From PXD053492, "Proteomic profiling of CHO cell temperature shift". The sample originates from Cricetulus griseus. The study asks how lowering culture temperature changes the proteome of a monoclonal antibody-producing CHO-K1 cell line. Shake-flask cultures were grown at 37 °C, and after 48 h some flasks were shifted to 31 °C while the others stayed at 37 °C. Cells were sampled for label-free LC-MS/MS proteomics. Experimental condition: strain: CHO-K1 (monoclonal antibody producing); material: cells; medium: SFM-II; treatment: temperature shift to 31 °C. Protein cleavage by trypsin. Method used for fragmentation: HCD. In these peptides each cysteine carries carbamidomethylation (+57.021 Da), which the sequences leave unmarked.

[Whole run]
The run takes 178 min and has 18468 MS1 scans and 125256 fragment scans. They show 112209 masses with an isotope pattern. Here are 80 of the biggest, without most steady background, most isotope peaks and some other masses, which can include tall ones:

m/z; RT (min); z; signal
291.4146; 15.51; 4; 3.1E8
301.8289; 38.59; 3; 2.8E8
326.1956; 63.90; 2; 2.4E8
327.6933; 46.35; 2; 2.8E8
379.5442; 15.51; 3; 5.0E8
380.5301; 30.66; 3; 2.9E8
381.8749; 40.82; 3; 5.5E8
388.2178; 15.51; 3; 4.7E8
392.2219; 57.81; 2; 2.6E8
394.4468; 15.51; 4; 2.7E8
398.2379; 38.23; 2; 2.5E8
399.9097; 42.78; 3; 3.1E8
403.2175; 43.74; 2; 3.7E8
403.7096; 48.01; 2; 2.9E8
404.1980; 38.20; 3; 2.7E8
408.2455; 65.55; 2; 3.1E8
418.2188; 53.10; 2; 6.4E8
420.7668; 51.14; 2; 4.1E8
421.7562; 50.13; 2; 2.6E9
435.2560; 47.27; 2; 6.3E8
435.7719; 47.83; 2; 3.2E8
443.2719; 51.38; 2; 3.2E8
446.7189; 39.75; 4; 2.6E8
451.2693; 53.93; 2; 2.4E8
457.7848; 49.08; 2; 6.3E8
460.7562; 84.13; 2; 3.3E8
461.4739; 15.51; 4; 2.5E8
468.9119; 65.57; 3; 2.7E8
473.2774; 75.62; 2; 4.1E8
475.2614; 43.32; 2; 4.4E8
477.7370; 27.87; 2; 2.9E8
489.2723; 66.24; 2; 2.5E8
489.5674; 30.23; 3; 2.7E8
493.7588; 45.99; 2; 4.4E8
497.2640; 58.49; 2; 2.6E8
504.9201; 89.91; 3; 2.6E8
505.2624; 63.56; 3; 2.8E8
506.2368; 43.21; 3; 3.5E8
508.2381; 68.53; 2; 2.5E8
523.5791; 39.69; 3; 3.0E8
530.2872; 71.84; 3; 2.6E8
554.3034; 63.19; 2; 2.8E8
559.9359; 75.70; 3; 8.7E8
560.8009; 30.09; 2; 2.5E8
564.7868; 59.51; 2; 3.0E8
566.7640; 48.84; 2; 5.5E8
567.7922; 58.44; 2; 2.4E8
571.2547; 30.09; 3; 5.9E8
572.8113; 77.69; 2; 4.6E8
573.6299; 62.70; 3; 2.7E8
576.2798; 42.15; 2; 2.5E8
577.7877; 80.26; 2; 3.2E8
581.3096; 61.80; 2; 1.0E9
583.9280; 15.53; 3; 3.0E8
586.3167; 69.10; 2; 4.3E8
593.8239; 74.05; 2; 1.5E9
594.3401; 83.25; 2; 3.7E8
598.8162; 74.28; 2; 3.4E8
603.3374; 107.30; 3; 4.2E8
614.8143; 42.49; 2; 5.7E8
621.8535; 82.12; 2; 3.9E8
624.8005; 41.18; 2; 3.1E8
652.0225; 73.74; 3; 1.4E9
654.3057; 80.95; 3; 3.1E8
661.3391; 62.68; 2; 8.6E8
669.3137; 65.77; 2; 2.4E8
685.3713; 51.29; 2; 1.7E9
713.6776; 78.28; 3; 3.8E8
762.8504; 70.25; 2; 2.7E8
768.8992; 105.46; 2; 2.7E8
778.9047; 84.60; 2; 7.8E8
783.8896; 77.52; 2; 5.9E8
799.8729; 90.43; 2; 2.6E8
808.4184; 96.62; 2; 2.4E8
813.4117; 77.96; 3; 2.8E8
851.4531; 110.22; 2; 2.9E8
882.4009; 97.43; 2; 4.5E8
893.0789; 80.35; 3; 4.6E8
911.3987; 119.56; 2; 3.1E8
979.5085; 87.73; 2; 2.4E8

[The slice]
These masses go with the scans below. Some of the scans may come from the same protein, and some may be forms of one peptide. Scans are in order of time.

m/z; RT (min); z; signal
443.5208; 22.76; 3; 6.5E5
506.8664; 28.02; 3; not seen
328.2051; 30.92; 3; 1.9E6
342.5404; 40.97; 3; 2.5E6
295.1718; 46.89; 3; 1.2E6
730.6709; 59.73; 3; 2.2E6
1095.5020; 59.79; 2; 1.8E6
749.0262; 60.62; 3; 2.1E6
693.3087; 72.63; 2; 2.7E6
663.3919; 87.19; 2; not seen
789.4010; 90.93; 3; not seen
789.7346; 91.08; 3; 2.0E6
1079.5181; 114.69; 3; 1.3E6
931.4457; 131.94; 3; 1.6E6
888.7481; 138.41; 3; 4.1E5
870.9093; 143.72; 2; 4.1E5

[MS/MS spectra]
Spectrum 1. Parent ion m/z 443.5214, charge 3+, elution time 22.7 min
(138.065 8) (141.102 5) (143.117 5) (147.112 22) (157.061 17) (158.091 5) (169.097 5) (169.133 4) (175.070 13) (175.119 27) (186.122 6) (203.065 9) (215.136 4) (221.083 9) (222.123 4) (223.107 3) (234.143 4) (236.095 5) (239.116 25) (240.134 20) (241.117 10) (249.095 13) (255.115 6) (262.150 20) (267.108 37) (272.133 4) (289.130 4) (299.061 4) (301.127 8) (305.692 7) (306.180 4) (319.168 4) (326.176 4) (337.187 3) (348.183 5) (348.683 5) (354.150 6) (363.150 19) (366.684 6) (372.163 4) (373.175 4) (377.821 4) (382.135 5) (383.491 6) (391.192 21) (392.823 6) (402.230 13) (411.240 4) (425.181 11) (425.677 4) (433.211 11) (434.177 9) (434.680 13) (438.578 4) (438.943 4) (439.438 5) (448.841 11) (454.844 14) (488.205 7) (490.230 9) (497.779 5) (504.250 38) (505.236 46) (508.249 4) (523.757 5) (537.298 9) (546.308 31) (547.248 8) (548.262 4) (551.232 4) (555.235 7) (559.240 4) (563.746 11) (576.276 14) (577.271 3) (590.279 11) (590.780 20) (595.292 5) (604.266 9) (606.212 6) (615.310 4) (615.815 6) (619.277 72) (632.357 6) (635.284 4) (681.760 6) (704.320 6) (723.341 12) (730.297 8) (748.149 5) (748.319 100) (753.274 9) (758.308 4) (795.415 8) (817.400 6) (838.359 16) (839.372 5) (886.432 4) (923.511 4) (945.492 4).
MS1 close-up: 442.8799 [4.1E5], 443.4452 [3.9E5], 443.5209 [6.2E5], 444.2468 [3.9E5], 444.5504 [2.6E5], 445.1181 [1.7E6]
Peak annotations:
- y1, 175.12
- y2, 262.15
- y3, 391.19
- y4, 505.24
- y5, 576.28
- y6, 723.34
- y7, 838.36
- y9++, 563.75
- b2, 203.07
- b5, 606.21
- b6, 753.27
- y1-NH3, 158.09
- y4-NH3, 488.21
- y5-NH3, 559.24
- y9-NH3++, 555.24
- a2, 175.07
Match: SDCKDFANESR
Confidence in the match: 99%
Competing matches: -
Source protein: Heat shock protein 75 kDa, mitochondrial (Trap1, G3I027)

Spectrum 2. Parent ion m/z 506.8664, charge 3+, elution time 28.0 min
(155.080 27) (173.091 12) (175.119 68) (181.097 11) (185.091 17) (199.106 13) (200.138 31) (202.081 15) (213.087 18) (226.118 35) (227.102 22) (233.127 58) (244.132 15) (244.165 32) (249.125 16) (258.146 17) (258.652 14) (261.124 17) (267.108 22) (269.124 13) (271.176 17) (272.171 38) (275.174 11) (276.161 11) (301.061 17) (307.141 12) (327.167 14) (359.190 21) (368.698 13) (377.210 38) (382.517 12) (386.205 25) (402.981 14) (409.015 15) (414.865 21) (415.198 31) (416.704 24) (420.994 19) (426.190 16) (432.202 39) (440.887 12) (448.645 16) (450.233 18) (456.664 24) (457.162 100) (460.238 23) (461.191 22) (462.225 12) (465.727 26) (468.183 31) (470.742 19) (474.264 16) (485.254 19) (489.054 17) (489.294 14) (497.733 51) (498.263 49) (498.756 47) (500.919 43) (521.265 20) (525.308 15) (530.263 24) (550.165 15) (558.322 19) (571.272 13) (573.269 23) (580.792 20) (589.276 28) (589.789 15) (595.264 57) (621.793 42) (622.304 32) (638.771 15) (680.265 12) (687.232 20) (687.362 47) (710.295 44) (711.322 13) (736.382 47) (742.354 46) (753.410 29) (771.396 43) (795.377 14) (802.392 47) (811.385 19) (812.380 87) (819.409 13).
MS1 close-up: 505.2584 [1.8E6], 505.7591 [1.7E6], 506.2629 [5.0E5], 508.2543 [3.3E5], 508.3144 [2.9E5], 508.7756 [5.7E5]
Peak annotations:
- y1, 175.12
- y2, 272.17
- y3, 432.20
- y4, 595.26
- y5, 710.30
- b2, 267.11
- b4, 468.18
- b6, 680.27
Match: EHNSPDEDYCPR
Confidence in the match: 90%
Competing matches: -
Source protein: Tyrosine-protein kinase BAZ1B (Baz1b, A0A8C2QBZ6)

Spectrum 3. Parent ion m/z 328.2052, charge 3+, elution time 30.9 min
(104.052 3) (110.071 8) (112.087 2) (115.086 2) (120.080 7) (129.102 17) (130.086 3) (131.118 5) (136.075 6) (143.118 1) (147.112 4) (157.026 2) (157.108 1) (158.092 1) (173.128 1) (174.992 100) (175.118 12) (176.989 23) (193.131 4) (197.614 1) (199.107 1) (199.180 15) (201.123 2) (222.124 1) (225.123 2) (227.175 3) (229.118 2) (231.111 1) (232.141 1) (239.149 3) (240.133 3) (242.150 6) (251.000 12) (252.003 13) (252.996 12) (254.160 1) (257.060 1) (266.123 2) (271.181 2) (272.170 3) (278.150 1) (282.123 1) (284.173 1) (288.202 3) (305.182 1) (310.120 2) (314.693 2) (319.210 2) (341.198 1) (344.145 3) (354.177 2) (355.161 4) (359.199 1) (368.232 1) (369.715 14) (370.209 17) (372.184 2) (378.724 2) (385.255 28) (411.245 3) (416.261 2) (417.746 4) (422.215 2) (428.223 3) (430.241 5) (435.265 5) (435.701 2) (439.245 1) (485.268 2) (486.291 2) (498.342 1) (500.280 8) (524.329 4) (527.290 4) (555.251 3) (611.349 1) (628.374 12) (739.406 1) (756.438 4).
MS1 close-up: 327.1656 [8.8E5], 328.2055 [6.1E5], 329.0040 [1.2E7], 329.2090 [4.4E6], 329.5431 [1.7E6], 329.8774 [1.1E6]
Peak annotations:
- y1, 175.12
- y2, 288.20
- y3, 385.26
- y3++, 193.13
- y4, 500.28
- y5, 628.37
- y5++, 314.69
- y6, 756.44
- y6++, 378.72
- y7++, 435.27
- b2, 227.18
- y1-H2O, 157.11
- y1-NH3, 158.09
- y3-NH3, 368.23
- y5-NH3, 611.35
- y6-NH3, 739.41
- y6-H2O++, 369.72
- y6-NH3++, 370.21
- a2, 199.18
- int(QKD), 372.18
- int(IQKD), 485.27
- imm(R-NH3), 112.09
Match: IIQKDPLR
Confidence in the match: 99%
Competing matches: -
Source protein: Arachidonate--CoA ligase (I79_020398, G3I9Y6)

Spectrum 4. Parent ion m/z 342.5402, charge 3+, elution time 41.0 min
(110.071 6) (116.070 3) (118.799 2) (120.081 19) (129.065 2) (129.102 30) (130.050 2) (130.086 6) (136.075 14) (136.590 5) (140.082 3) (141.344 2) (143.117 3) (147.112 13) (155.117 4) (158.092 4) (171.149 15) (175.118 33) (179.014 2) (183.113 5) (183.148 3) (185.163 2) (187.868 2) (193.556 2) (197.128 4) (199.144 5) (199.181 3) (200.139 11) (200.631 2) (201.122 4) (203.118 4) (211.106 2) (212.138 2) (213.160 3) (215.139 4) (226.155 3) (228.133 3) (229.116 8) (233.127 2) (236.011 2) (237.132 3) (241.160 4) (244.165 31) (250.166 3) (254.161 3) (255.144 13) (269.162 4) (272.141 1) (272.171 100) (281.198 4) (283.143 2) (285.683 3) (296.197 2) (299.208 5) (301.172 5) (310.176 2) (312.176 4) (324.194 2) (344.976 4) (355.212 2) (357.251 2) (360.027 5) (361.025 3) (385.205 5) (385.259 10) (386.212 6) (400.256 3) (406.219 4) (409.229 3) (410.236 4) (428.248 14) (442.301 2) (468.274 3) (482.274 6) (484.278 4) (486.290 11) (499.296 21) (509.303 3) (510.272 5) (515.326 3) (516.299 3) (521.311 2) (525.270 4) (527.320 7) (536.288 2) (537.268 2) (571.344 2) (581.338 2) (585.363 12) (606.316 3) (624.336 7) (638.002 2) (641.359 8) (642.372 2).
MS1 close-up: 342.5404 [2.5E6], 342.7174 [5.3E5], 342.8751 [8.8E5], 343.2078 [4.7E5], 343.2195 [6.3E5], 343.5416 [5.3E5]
Peak annotations:
- y1, 175.12
- y2, 272.17
- y2++, 136.59
- y3, 385.26
- y4, 499.30
- b2, 200.14
- b3, 299.21
- b4, 428.25
- b5, 527.32
- b6, 641.36
- y1-NH3, 158.09
- y2-H2O, 254.16
- y2-NH3, 255.14
- y4-NH3, 482.27
- y5-NH3, 581.34
- b2-NH3, 183.11
- b3-H2O, 281.20
- b4-H2O, 410.24
- b5-H2O, 509.30
- b6-NH3, 624.34
- b6-H2O++, 312.18
- a4, 400.26
- int(VE-CO), 201.12
- int(VE-H2O), 211.11
- int(NI), 228.13
- int(VE), 229.12
Match: AKVEVNIPR
Confidence in the match: 99%
Competing matches: -
Source protein: Protein pelota homolog (Pelo, G3HDZ6)

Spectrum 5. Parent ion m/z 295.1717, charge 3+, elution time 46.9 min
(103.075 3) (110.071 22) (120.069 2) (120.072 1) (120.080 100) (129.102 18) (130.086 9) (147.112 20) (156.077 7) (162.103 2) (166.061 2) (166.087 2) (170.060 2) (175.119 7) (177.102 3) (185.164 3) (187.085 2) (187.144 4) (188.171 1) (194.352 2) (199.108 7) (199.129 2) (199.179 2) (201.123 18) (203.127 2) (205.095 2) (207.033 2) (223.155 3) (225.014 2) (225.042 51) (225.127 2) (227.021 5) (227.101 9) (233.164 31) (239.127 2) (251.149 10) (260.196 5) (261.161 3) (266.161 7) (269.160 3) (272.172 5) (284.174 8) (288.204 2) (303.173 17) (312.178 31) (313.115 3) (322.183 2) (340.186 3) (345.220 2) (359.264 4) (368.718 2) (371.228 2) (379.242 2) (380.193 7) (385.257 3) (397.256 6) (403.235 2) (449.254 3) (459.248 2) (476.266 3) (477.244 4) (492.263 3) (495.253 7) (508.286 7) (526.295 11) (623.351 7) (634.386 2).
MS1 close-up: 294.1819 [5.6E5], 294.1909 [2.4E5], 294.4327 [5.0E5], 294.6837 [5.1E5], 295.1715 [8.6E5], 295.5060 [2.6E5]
Peak annotations:
- y1, 147.11
- y2, 284.17
- y3, 397.26
- y3++, 199.13
- y4, 526.30
- y5, 623.35
- y5++, 312.18
- y6++, 368.72
- b2, 261.16
- y1-H2O, 129.10
- y1-NH3, 130.09
- y2-H2O, 266.16
- y3-H2O, 379.24
- y4-H2O, 508.29
- y5-H2O++, 303.17
- a2, 233.16
- int(PE-CO), 199.11
- int(LH-CO), 223.16
- int(PE), 227.10
- int(LH), 251.15
- int(LPE), 340.19
- int(ELH), 380.19
- int(PELH), 477.24
- imm(H), 110.07
- imm(F), 120.08
Match: FLPELHK
Confidence in the match: 99%
Competing matches: -
Source protein: Arachidonate--CoA ligase (I79_020398, G3I9Y6)

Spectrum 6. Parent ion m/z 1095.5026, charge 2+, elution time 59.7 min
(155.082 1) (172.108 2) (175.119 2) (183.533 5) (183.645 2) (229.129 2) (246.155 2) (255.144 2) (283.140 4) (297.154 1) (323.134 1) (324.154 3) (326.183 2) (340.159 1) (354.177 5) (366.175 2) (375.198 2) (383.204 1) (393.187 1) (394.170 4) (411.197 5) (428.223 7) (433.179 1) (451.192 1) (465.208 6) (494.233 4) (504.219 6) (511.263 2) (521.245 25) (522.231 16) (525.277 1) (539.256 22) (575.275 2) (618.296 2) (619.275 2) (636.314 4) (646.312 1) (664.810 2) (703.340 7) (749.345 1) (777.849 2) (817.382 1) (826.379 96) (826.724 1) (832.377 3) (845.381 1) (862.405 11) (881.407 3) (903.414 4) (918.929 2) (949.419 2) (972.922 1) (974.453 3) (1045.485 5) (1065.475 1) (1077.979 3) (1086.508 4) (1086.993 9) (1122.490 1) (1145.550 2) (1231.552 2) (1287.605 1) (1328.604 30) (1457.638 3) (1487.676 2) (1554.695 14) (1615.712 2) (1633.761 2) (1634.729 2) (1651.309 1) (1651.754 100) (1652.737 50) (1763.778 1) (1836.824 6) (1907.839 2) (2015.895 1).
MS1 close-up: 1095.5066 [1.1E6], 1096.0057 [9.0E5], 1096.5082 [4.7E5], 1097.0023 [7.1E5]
Peak annotations:
- y1, 175.12
- y2, 246.16
- y3, 375.20
- y5, 575.28
- y6, 646.31
- y7, 703.34
- y8, 832.38
- y9, 903.41
- y10, 974.45
- y11, 1045.49
- y13, 1231.55
- y14, 1328.60
- y14++, 664.81
- y15, 1457.64
- y16, 1554.70
- y16++, 777.85
- y17, 1651.75
- y17++, 826.38
- y19, 1836.82
- y19++, 918.93
- y20, 1907.84
- b2, 155.08
- b4, 283.14
- b5, 354.18
- b6, 411.20
- b7, 539.26
- b8, 636.31
- b10, 862.41
- b15, 1287.61
- b17, 1487.68
- b19, 1615.71
- b23, 2015.90
- y2-NH3, 229.13
- y17-H2O, 1633.76
- y17-NH3, 1634.73
- y17-H2O++, 817.38
- y18-H2O++, 881.41
- b6-H2O, 393.19
- b7-H2O, 521.25
- b7-NH3, 522.23
- b8-H2O, 618.30
- b8-NH3, 619.28
- b10-NH3, 845.38
- a4, 255.14
- a5, 326.18
- a6, 383.20
- a7, 511.26
- p-H2O++, 1086.51
- p-NH3++, 1086.99
- int(PGAA), 297.15
- int(PPE), 324.15
Match: GPGAAGQPPEPGEAAAEGAAEEAR
Confidence in the match: 99%
Competing matches: -
Source protein: Golgi resident protein GCP60 (A0A8C2LIF3)

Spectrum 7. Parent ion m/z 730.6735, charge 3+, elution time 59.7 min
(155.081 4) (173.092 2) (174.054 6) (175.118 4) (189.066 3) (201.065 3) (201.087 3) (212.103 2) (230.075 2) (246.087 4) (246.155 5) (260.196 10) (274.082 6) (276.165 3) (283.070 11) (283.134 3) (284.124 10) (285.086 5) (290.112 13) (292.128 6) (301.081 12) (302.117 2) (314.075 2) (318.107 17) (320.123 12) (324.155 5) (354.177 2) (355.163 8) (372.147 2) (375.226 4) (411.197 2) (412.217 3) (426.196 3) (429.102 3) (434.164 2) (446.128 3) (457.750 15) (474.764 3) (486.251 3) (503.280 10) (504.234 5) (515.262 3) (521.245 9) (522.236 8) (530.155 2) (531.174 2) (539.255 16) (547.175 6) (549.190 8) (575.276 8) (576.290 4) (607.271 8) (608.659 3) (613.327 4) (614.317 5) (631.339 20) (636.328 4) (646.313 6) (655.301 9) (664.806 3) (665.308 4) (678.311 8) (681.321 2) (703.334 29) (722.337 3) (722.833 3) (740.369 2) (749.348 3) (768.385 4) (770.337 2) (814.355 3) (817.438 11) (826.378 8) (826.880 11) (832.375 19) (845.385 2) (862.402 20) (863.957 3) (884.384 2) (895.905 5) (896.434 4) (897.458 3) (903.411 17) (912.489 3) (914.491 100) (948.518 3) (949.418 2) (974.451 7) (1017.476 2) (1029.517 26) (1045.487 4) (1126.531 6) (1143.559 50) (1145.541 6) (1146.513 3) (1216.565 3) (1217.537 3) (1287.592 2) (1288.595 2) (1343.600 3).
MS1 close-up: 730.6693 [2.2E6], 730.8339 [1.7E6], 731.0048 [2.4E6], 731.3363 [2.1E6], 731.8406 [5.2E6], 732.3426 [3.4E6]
The same neutral mass as scan 6, at another charge and at about the same time. The peaks in common include that scan's y6, y7, y8, y9, y10, y11, y14++ and y17++.
Peak annotations:
- y1, 175.12
- y2, 246.16
- y5, 575.28
- y6, 646.31
- y7, 703.33
- y8, 832.38
- y9, 903.41
- y10, 974.45
- y11, 1045.49
- y14++, 664.81
- y17++, 826.38
- b2, 155.08
- b3, 212.10
- b5, 354.18
- b6, 411.20
- b7, 539.26
- b10, 862.40
- b14, 1216.57
- b15, 1287.59
- y13-H2O++, 607.27
- b7-H2O, 521.25
- int(EPG), 284.12
- int(PPE), 324.16
- int(PGEA), 355.16
- int(PGEAA), 426.20
- y14++ iso1, 665.31
- y17++ iso1, 826.88
- b15 iso1, 1288.60
Match: GPGAAGQPPEPGEAAAEGAAEEAR
Confidence in the match: 99%
Competing matches: -
Source protein: Golgi resident protein GCP60 (A0A8C2LIF3)

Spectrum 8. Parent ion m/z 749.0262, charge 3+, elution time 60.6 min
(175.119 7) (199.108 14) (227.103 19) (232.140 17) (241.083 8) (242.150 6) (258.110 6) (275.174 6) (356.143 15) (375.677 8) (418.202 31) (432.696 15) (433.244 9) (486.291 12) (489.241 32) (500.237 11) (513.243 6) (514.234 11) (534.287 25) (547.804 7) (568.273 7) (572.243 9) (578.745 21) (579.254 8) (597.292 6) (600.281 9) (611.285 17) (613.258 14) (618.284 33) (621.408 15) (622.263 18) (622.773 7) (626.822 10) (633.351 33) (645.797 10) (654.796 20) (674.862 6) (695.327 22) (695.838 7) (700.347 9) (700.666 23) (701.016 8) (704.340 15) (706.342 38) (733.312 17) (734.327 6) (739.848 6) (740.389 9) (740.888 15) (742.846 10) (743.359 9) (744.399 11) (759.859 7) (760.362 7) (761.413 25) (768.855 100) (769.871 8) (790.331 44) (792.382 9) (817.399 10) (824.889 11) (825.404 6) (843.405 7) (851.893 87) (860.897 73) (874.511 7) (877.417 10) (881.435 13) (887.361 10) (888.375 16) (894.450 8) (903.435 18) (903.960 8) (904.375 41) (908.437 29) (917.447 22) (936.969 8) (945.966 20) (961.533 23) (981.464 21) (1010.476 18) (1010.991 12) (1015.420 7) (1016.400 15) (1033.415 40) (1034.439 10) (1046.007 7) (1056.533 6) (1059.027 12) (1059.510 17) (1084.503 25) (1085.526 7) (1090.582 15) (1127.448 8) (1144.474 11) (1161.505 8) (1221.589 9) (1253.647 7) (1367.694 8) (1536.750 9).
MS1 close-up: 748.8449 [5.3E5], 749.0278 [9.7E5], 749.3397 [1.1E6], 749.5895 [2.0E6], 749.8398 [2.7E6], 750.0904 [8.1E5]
Peak annotations:
- y2, 275.17
- y4, 433.24
- y5, 534.29
- y6, 633.35
- y7, 761.41
- y8, 874.51
- y9, 961.53
- y10, 1090.58
- y11, 1253.65
- y12, 1367.69
- y15++, 824.89
- y16++, 881.44
- y17++, 945.97
- y18++, 1010.48
- y19++, 1059.03
- b6, 597.29
- b14++, 742.85
- y7-NH3, 744.40
- y17-H2O++, 936.97
- y20-H2O++, 1085.53
- b14-NH3++, 734.33
- p-NH3+++, 743.36
Match: GAPEELSGHNYESLQVTSAQK
Confidence in the match: 99%
Competing matches: -
Source protein: Delta(3,5)-Delta(2,4)-dienoyl-CoA isomerase, mitochondrial (Ech1, A0A8C2QK02)

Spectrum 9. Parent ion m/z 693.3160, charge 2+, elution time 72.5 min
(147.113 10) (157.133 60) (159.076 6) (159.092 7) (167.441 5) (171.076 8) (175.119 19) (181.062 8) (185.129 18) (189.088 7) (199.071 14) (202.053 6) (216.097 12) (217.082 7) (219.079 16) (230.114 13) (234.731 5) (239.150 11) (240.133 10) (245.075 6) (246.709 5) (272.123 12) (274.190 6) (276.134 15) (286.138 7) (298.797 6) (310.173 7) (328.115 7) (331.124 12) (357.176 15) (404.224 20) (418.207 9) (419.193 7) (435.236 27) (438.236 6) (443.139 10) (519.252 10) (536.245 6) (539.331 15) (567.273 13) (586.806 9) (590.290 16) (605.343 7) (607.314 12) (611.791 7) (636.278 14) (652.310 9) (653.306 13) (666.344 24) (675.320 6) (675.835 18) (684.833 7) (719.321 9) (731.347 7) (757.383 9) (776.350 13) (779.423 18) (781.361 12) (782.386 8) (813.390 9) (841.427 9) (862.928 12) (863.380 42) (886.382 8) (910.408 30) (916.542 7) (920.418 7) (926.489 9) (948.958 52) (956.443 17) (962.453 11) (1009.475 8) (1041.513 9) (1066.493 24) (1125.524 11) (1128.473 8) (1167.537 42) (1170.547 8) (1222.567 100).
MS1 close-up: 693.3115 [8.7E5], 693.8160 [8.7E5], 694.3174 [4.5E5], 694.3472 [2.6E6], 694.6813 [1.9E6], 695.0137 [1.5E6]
Peak annotations:
- y1, 175.12
- y5, 607.31
- y7, 841.43
- y8, 956.44
- y10, 1170.55
- b2, 216.10
- b3, 331.12
- y5-NH3, 590.29
- y9-H2O++, 519.25
- b2-NH3, 199.07
Match: TNDVDFSPTFSR
Confidence in the match: 90%
Competing matches: -
Source protein: Zinc finger MYM-type protein 2 isoform X1 (Zmym2, A0A8C2MPX5)
Likely also present: ESEDFIVEQYK, charge 2, m/z 693.82; its peaks: y1 147.11, b2 217.08, y2 310.17, y3 438.24, y4 567.27, y5 666.34, y6 779.42

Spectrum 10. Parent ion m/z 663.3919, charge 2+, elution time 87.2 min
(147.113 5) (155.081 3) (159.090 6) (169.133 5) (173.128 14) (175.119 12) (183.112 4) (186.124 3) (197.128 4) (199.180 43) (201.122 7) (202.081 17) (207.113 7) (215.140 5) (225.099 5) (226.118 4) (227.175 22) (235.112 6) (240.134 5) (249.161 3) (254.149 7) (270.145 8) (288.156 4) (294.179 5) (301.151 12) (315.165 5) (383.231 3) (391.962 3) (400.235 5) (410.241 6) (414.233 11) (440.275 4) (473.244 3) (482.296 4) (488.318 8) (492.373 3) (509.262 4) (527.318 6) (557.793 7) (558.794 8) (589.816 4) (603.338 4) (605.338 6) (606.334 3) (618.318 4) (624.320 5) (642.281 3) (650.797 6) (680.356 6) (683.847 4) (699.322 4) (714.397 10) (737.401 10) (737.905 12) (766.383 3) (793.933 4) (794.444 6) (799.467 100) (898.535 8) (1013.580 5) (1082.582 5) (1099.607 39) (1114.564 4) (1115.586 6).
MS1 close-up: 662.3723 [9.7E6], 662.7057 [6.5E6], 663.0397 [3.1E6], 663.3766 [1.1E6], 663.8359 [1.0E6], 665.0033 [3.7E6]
Peak annotations:
- y1, 175.12
- y4, 488.32
- y7, 799.47
- y7++, 400.24
- y8, 898.54
- y10, 1099.61
- b2, 227.18
- b5, 527.32
- y10-NH3, 1082.58
- b4-H2O, 410.24
- a2, 199.18
- int(VP-CO), 169.13
- int(IS-CO), 173.13
- int(IS-H2O), 183.11
- int(VP), 197.13
- int(IS), 201.12
- int(SN), 202.08
- int(SNV), 301.15
- int(ISN), 315.17
- int(ISNV), 414.23
Match: IISNVPVDSLIR
Confidence in the match: 99%
Competing matches: -
Source protein: Tyrosine-protein kinase BAZ1B (Baz1b, A0A8C2QBZ6)

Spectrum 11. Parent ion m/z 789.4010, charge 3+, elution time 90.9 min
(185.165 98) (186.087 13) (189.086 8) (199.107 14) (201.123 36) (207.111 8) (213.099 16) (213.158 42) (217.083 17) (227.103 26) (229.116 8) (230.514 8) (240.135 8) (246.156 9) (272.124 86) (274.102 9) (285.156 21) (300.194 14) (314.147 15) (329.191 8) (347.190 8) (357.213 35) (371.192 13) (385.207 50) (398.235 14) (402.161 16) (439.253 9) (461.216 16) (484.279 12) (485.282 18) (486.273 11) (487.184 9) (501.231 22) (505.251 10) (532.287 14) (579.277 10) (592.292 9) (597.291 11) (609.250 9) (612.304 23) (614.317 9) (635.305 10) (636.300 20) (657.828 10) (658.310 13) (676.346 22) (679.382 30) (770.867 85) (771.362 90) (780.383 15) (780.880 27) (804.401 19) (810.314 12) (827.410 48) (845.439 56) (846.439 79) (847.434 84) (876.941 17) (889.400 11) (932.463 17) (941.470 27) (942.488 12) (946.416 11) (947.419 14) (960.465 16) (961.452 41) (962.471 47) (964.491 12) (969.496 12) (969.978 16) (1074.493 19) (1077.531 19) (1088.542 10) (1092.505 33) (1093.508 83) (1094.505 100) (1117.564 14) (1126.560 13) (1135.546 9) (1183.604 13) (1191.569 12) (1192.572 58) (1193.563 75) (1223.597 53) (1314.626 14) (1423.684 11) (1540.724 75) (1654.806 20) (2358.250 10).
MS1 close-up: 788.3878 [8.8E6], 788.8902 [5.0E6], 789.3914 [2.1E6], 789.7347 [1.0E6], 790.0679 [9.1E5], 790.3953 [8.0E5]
Peak annotations:
- y3, 347.19
- y7, 804.40
- y8, 941.47
- y10++, 592.29
- y11, 1314.63
- y11++, 657.83
- y13, 1540.72
- y13++, 770.87
- y14++, 827.41
- y15++, 876.94
- y17++, 969.50
- y19++, 1077.53
- b2, 213.16
- b3, 300.19
- b6, 614.32
- b11, 1183.60
- y16-NH3++, 932.46
- y17-H2O++, 960.47
- b6-NH3, 597.29
- a2, 185.17
- int(SEG), 274.10
- int(GQV), 285.16
- int(GQVL), 398.24
- int(SEGQ), 402.16
- int(VLPE), 439.25
- int(PEME), 487.18
- y13++ iso1, 771.36
Match: LVSEGQVLPEMEIHLQTDAEK
Confidence in the match: 99%
Competing matches: -
Source protein: Heat shock protein 75 kDa, mitochondrial (Trap1, G3I027)
Likely also present: GVDIVMDPLGGSDTAK, charge 2, m/z 787.89; its peaks: b3 272.12, b4 385.21, b5 484.28, y9 845.44

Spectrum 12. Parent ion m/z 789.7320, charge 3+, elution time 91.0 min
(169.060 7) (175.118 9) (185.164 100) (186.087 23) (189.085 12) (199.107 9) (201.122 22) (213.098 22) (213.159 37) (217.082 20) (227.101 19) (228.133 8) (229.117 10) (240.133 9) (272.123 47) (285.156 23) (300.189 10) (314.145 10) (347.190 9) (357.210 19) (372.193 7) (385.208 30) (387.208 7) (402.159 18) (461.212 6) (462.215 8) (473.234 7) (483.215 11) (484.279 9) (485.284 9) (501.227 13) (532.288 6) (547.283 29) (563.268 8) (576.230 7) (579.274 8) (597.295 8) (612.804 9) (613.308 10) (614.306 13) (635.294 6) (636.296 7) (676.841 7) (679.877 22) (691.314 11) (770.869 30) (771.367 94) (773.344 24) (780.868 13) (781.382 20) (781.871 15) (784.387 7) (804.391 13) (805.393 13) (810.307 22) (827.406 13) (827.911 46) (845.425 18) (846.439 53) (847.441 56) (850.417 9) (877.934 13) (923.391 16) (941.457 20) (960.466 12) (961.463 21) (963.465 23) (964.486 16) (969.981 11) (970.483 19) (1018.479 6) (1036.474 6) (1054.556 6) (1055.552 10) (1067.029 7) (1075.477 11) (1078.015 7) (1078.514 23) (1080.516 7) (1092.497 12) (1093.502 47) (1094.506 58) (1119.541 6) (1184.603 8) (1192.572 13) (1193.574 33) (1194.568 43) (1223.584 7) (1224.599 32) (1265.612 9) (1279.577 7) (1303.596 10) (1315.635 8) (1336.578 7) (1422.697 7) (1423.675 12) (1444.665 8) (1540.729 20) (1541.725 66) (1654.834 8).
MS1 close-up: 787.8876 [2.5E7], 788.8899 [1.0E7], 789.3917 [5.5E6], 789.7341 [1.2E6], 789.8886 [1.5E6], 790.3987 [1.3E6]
Relative to scan 11, this peptide measures about 0.99 Da heavier. Shared peaks include that scan's b2, b3, b6 and y3. Shifted by that mass, divided by the ion's charge: scan 11's y7 to 805.39, y11 to 1315.64, y13 to 1541.73, y13++ to 771.37, y14++ to 827.91.
Peak annotations:
- y3, 347.19
- y4, 462.22
- y5, 563.27
- y7, 805.39
- y9, 1055.55
- y11, 1315.64
- y12, 1444.67
- y13, 1541.73
- y13++, 771.37
- y14++, 827.91
- y16++, 941.46
- y17++, 969.98
- y19++, 1078.02
- b2, 213.16
- b3, 300.19
- b6, 614.31
- y17-NH3++, 961.46
- b6-NH3, 597.30
- a2, 185.16
- int(GQV), 285.16
- int(SEGQ), 402.16
- y17++ iso1, 970.48
Match: LVSEGQVLPEMEIHLQ(deam)TDAEK
Confidence in the match: 80%
Competing matches: -
Source protein: Heat shock protein 75 kDa, mitochondrial (Trap1, G3I027), if the peptide is right

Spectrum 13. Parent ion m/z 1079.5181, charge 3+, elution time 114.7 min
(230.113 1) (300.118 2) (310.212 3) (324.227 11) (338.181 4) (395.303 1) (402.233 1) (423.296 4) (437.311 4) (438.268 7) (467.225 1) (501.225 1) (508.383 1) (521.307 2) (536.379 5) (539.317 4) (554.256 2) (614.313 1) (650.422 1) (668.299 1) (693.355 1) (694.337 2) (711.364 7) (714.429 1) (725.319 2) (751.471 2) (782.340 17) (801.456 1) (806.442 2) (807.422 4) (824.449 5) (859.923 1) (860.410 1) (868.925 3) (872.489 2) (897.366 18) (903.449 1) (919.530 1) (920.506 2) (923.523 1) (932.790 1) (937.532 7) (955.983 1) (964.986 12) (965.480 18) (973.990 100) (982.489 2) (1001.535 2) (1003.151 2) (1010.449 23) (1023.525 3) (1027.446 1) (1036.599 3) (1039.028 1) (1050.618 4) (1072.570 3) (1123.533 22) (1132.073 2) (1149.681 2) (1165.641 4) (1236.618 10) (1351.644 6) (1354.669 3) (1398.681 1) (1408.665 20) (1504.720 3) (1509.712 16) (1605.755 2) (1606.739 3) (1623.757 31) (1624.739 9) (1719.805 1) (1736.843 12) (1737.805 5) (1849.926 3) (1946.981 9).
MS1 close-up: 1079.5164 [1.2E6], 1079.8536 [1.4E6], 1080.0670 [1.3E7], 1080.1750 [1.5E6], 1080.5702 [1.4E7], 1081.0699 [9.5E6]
Peak annotations:
- y4, 402.23
- y7, 714.43
- y8, 801.46
- y9, 872.49
- y10, 1001.54
- y11, 1072.57
- y20++, 982.49
- y21++, 1039.03
- y22++, 1132.07
- y26++, 1354.67
- y29+++, 1003.15
- b3, 230.11
- int(PDS), 300.12
Match: SAAPDSPGYQWLSDGSGVFEIAEASGVRPGTK
Confidence in the match: 90%
Competing matches: -
Source protein: Heat shock protein 75 kDa, mitochondrial (Trap1, G3I027)
Likely also present: LVPLLNTGDIIIDGGNSEYR, charge 2, m/z 1080.07; its peaks: b3 310.21, y2 338.18, b4 423.30, y3 467.23, b5 536.38, y4 554.26, b6 650.42, y5 668.30, y6 725.32, b7 751.47, y7 782.34, y8 897.37, b9 923.52, y9 1010.45, b10 1036.60, y10 1123.53, b11 1149.68, y11 1236.62, y12 1351.64, y13 1408.67, y14 1509.71, y15 1623.76, y16 1736.84, y17 1849.93, y18 1946.98

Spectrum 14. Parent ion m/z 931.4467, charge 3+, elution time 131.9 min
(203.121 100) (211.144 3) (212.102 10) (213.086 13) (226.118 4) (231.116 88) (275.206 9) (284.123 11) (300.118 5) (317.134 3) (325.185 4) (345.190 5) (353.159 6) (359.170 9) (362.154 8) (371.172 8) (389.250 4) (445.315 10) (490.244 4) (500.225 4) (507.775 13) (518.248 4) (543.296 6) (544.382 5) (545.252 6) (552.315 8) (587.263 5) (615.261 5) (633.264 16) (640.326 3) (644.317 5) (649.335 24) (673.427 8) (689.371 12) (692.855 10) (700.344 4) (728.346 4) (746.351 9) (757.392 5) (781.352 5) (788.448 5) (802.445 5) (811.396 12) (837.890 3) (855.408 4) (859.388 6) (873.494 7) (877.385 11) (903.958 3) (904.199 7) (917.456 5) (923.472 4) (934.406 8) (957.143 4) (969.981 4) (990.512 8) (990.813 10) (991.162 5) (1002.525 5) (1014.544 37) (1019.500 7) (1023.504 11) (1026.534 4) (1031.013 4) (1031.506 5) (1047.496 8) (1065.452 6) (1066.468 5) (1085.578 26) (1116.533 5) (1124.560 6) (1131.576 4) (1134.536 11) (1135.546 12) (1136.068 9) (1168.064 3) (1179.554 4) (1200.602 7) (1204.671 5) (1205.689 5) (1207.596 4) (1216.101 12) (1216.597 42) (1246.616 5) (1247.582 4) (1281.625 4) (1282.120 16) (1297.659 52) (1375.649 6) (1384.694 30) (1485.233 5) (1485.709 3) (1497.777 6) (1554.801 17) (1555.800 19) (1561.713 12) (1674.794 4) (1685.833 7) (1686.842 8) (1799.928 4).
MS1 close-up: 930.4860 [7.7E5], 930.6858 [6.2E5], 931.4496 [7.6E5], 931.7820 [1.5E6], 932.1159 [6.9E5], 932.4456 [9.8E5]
Peak annotations:
- y2, 275.21
- y4, 445.32
- y5, 544.38
- y6, 673.43
- y7, 788.45
- y9, 1014.54
- y9++, 507.78
- y10, 1085.58
- y10++, 543.30
- y11, 1200.60
- y12, 1297.66
- y12++, 649.34
- y13, 1384.69
- y13++, 692.86
- y14, 1497.78
- y15, 1554.80
- y16, 1685.83
- y19++, 1031.01
- y22++, 1216.10
- y23++, 1281.63
- b2, 231.12
- b3, 362.15
- y12-H2O++, 640.33
- y22-NH3++, 1207.60
- a2, 203.12
- int(PD), 213.09
- int(PDA), 284.12
- int(SPD), 300.12
- int(PSW-H2O), 353.16
- int(PSW), 371.17
- int(PSWFD), 633.26
- int(PSWFDL), 746.35
- y19++ iso1, 1031.51
- y15 iso1, 1555.80
- y16 iso1, 1686.84
Match: MVMPSWFDLMGLSPDAPEDEVGIKK
Confidence in the match: 99%
Competing matches: -
Source protein: palmitoyl-protein hydrolase (LOC100759021, A0A3L7I8J4)
Likely also present: IPNFWVTTFVNHPQVSALLGEEDEEALHYLTR, charge 4, m/z 932.22; its peaks: b2 211.14, b3 325.19, y3 389.25, y4 552.32, y5 689.37, y7 873.49, y9 1131.58, y11 1375.65, y13 1561.71, y14 1674.79

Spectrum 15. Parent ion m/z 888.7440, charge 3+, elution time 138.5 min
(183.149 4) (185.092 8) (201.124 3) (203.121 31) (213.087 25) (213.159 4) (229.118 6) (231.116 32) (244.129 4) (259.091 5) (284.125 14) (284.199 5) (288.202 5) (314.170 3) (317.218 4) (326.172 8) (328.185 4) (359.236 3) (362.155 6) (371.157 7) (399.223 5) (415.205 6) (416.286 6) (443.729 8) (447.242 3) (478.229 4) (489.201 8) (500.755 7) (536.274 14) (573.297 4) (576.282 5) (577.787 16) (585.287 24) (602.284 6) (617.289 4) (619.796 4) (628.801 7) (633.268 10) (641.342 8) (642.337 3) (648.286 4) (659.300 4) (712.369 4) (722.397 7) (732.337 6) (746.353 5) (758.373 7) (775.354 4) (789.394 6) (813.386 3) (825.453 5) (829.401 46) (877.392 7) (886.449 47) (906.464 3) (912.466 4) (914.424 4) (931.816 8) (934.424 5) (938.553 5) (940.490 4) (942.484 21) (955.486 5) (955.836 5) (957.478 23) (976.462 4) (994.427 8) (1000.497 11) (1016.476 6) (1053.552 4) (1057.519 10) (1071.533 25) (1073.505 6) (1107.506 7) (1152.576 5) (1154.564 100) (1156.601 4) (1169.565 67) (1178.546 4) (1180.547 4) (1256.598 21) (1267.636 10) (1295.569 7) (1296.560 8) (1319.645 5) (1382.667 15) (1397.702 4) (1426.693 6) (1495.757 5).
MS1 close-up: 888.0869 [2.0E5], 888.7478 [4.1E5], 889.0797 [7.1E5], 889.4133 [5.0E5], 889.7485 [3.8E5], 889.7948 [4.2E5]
Compared with scan 14, the neutral mass is about 128.11 Da lighter. Recurring here: that scan's b2 and b3. Shifted by that mass, divided by the ion's charge: scan 14's y9 to 886.45 (y8 here), y9++ to 443.73 (y8++ here), y10 to 957.48 (y9 here), y12 to 1169.57 (y11 here), y12++ to 585.29 (y11++ here).
Peak annotations:
- y3, 317.22
- y4, 416.29
- y7, 789.39
- y8, 886.45
- y8++, 443.73
- y9, 957.48
- y11, 1169.57
- y11++, 585.29
- y12, 1256.60
- y12++, 628.80
- y14, 1426.69
- b2, 231.12
- b3, 362.16
- b8, 994.43
- b9, 1107.51
- b11, 1295.57
- y6-H2O, 642.34
- y11-H2O++, 576.28
- y12-H2O++, 619.80
- a2, 203.12
- int(PDA), 284.13
- int(SPDA), 371.16
- int(EVGI), 399.22
- int(PSWFD), 633.27
- int(PSWFDL), 746.35
Match: MVMPSWFDLMGLSPDAPEDEVGIK
Confidence in the match: 99%
Competing matches: -
Source protein: palmitoyl-protein hydrolase (LOC100759021, A0A3L7I8J4)

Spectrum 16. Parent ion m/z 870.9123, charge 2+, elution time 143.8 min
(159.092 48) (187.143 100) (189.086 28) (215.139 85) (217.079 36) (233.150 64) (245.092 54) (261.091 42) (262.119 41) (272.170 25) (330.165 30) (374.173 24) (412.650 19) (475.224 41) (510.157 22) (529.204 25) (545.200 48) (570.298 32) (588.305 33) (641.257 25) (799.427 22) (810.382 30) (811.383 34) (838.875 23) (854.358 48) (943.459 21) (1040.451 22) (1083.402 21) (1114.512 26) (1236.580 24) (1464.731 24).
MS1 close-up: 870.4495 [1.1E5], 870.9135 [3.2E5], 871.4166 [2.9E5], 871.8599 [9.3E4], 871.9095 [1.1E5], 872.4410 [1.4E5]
Peak annotations: no assignments
Match: no reliable match

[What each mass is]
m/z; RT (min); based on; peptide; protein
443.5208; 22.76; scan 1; SDCKDFANESR; Trap1
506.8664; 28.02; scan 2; EHNSPDEDYCPR; Baz1b
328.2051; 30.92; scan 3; IIQKDPLR; Arachidonate--CoA ligase (G3I9Y6)
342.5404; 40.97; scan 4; AKVEVNIPR; Pelo
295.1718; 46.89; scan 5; FLPELHK; Arachidonate--CoA ligase (G3I9Y6)
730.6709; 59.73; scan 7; GPGAAGQPPEPGEAAAEGAAEEAR; Golgi resident protein GCP60 (A0A8C2LIF3)
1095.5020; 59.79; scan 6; GPGAAGQPPEPGEAAAEGAAEEAR; Golgi resident protein GCP60 (A0A8C2LIF3)
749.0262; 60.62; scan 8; GAPEELSGHNYESLQVTSAQK; Ech1
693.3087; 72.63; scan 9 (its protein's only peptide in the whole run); TNDVDFSPTFSR; Zmym2 (rests on one peptide)
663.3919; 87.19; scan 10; IISNVPVDSLIR; Baz1b
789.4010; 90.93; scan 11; LVSEGQVLPEMEIHLQTDAEK; Trap1
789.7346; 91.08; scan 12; LVSEGQVLPEMEIHLQ(deam)TDAEK (uncertain); Trap1, if the peptide is right
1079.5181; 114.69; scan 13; SAAPDSPGYQWLSDGSGVFEIAEASGVRPGTK; Trap1
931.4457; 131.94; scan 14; MVMPSWFDLMGLSPDAPEDEVGIKK; palmitoyl-protein hydrolase (A0A3L7I8J4)
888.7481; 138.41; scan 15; MVMPSWFDLMGLSPDAPEDEVGIK; palmitoyl-protein hydrolase (A0A3L7I8J4)
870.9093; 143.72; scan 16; unknown; -

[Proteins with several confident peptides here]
- Scans 1, 11 and 13: 3 peptides of Heat shock protein 75 kDa, mitochondrial (Trap1, G3I027). These scans cover residues 133-153, 223-254 and 261-271 of its 706 residues. Scan 12 may belong here too.
- Scans 2 and 10: 2 peptides of Tyrosine-protein kinase BAZ1B (Baz1b, A0A8C2QBZ6). These scans cover residues 232-243 and 942-953 of its 1480 residues.
- Scans 3 and 5: 2 peptides of Arachidonate--CoA ligase (I79_020398, G3I9Y6). These scans cover residues 451-458 and 584-590 of its 643 residues.
- Scans 14 and 15: 2 peptides of palmitoyl-protein hydrolase (LOC100759021, A0A3L7I8J4). These scans cover residues 70-94 of its 231 residues.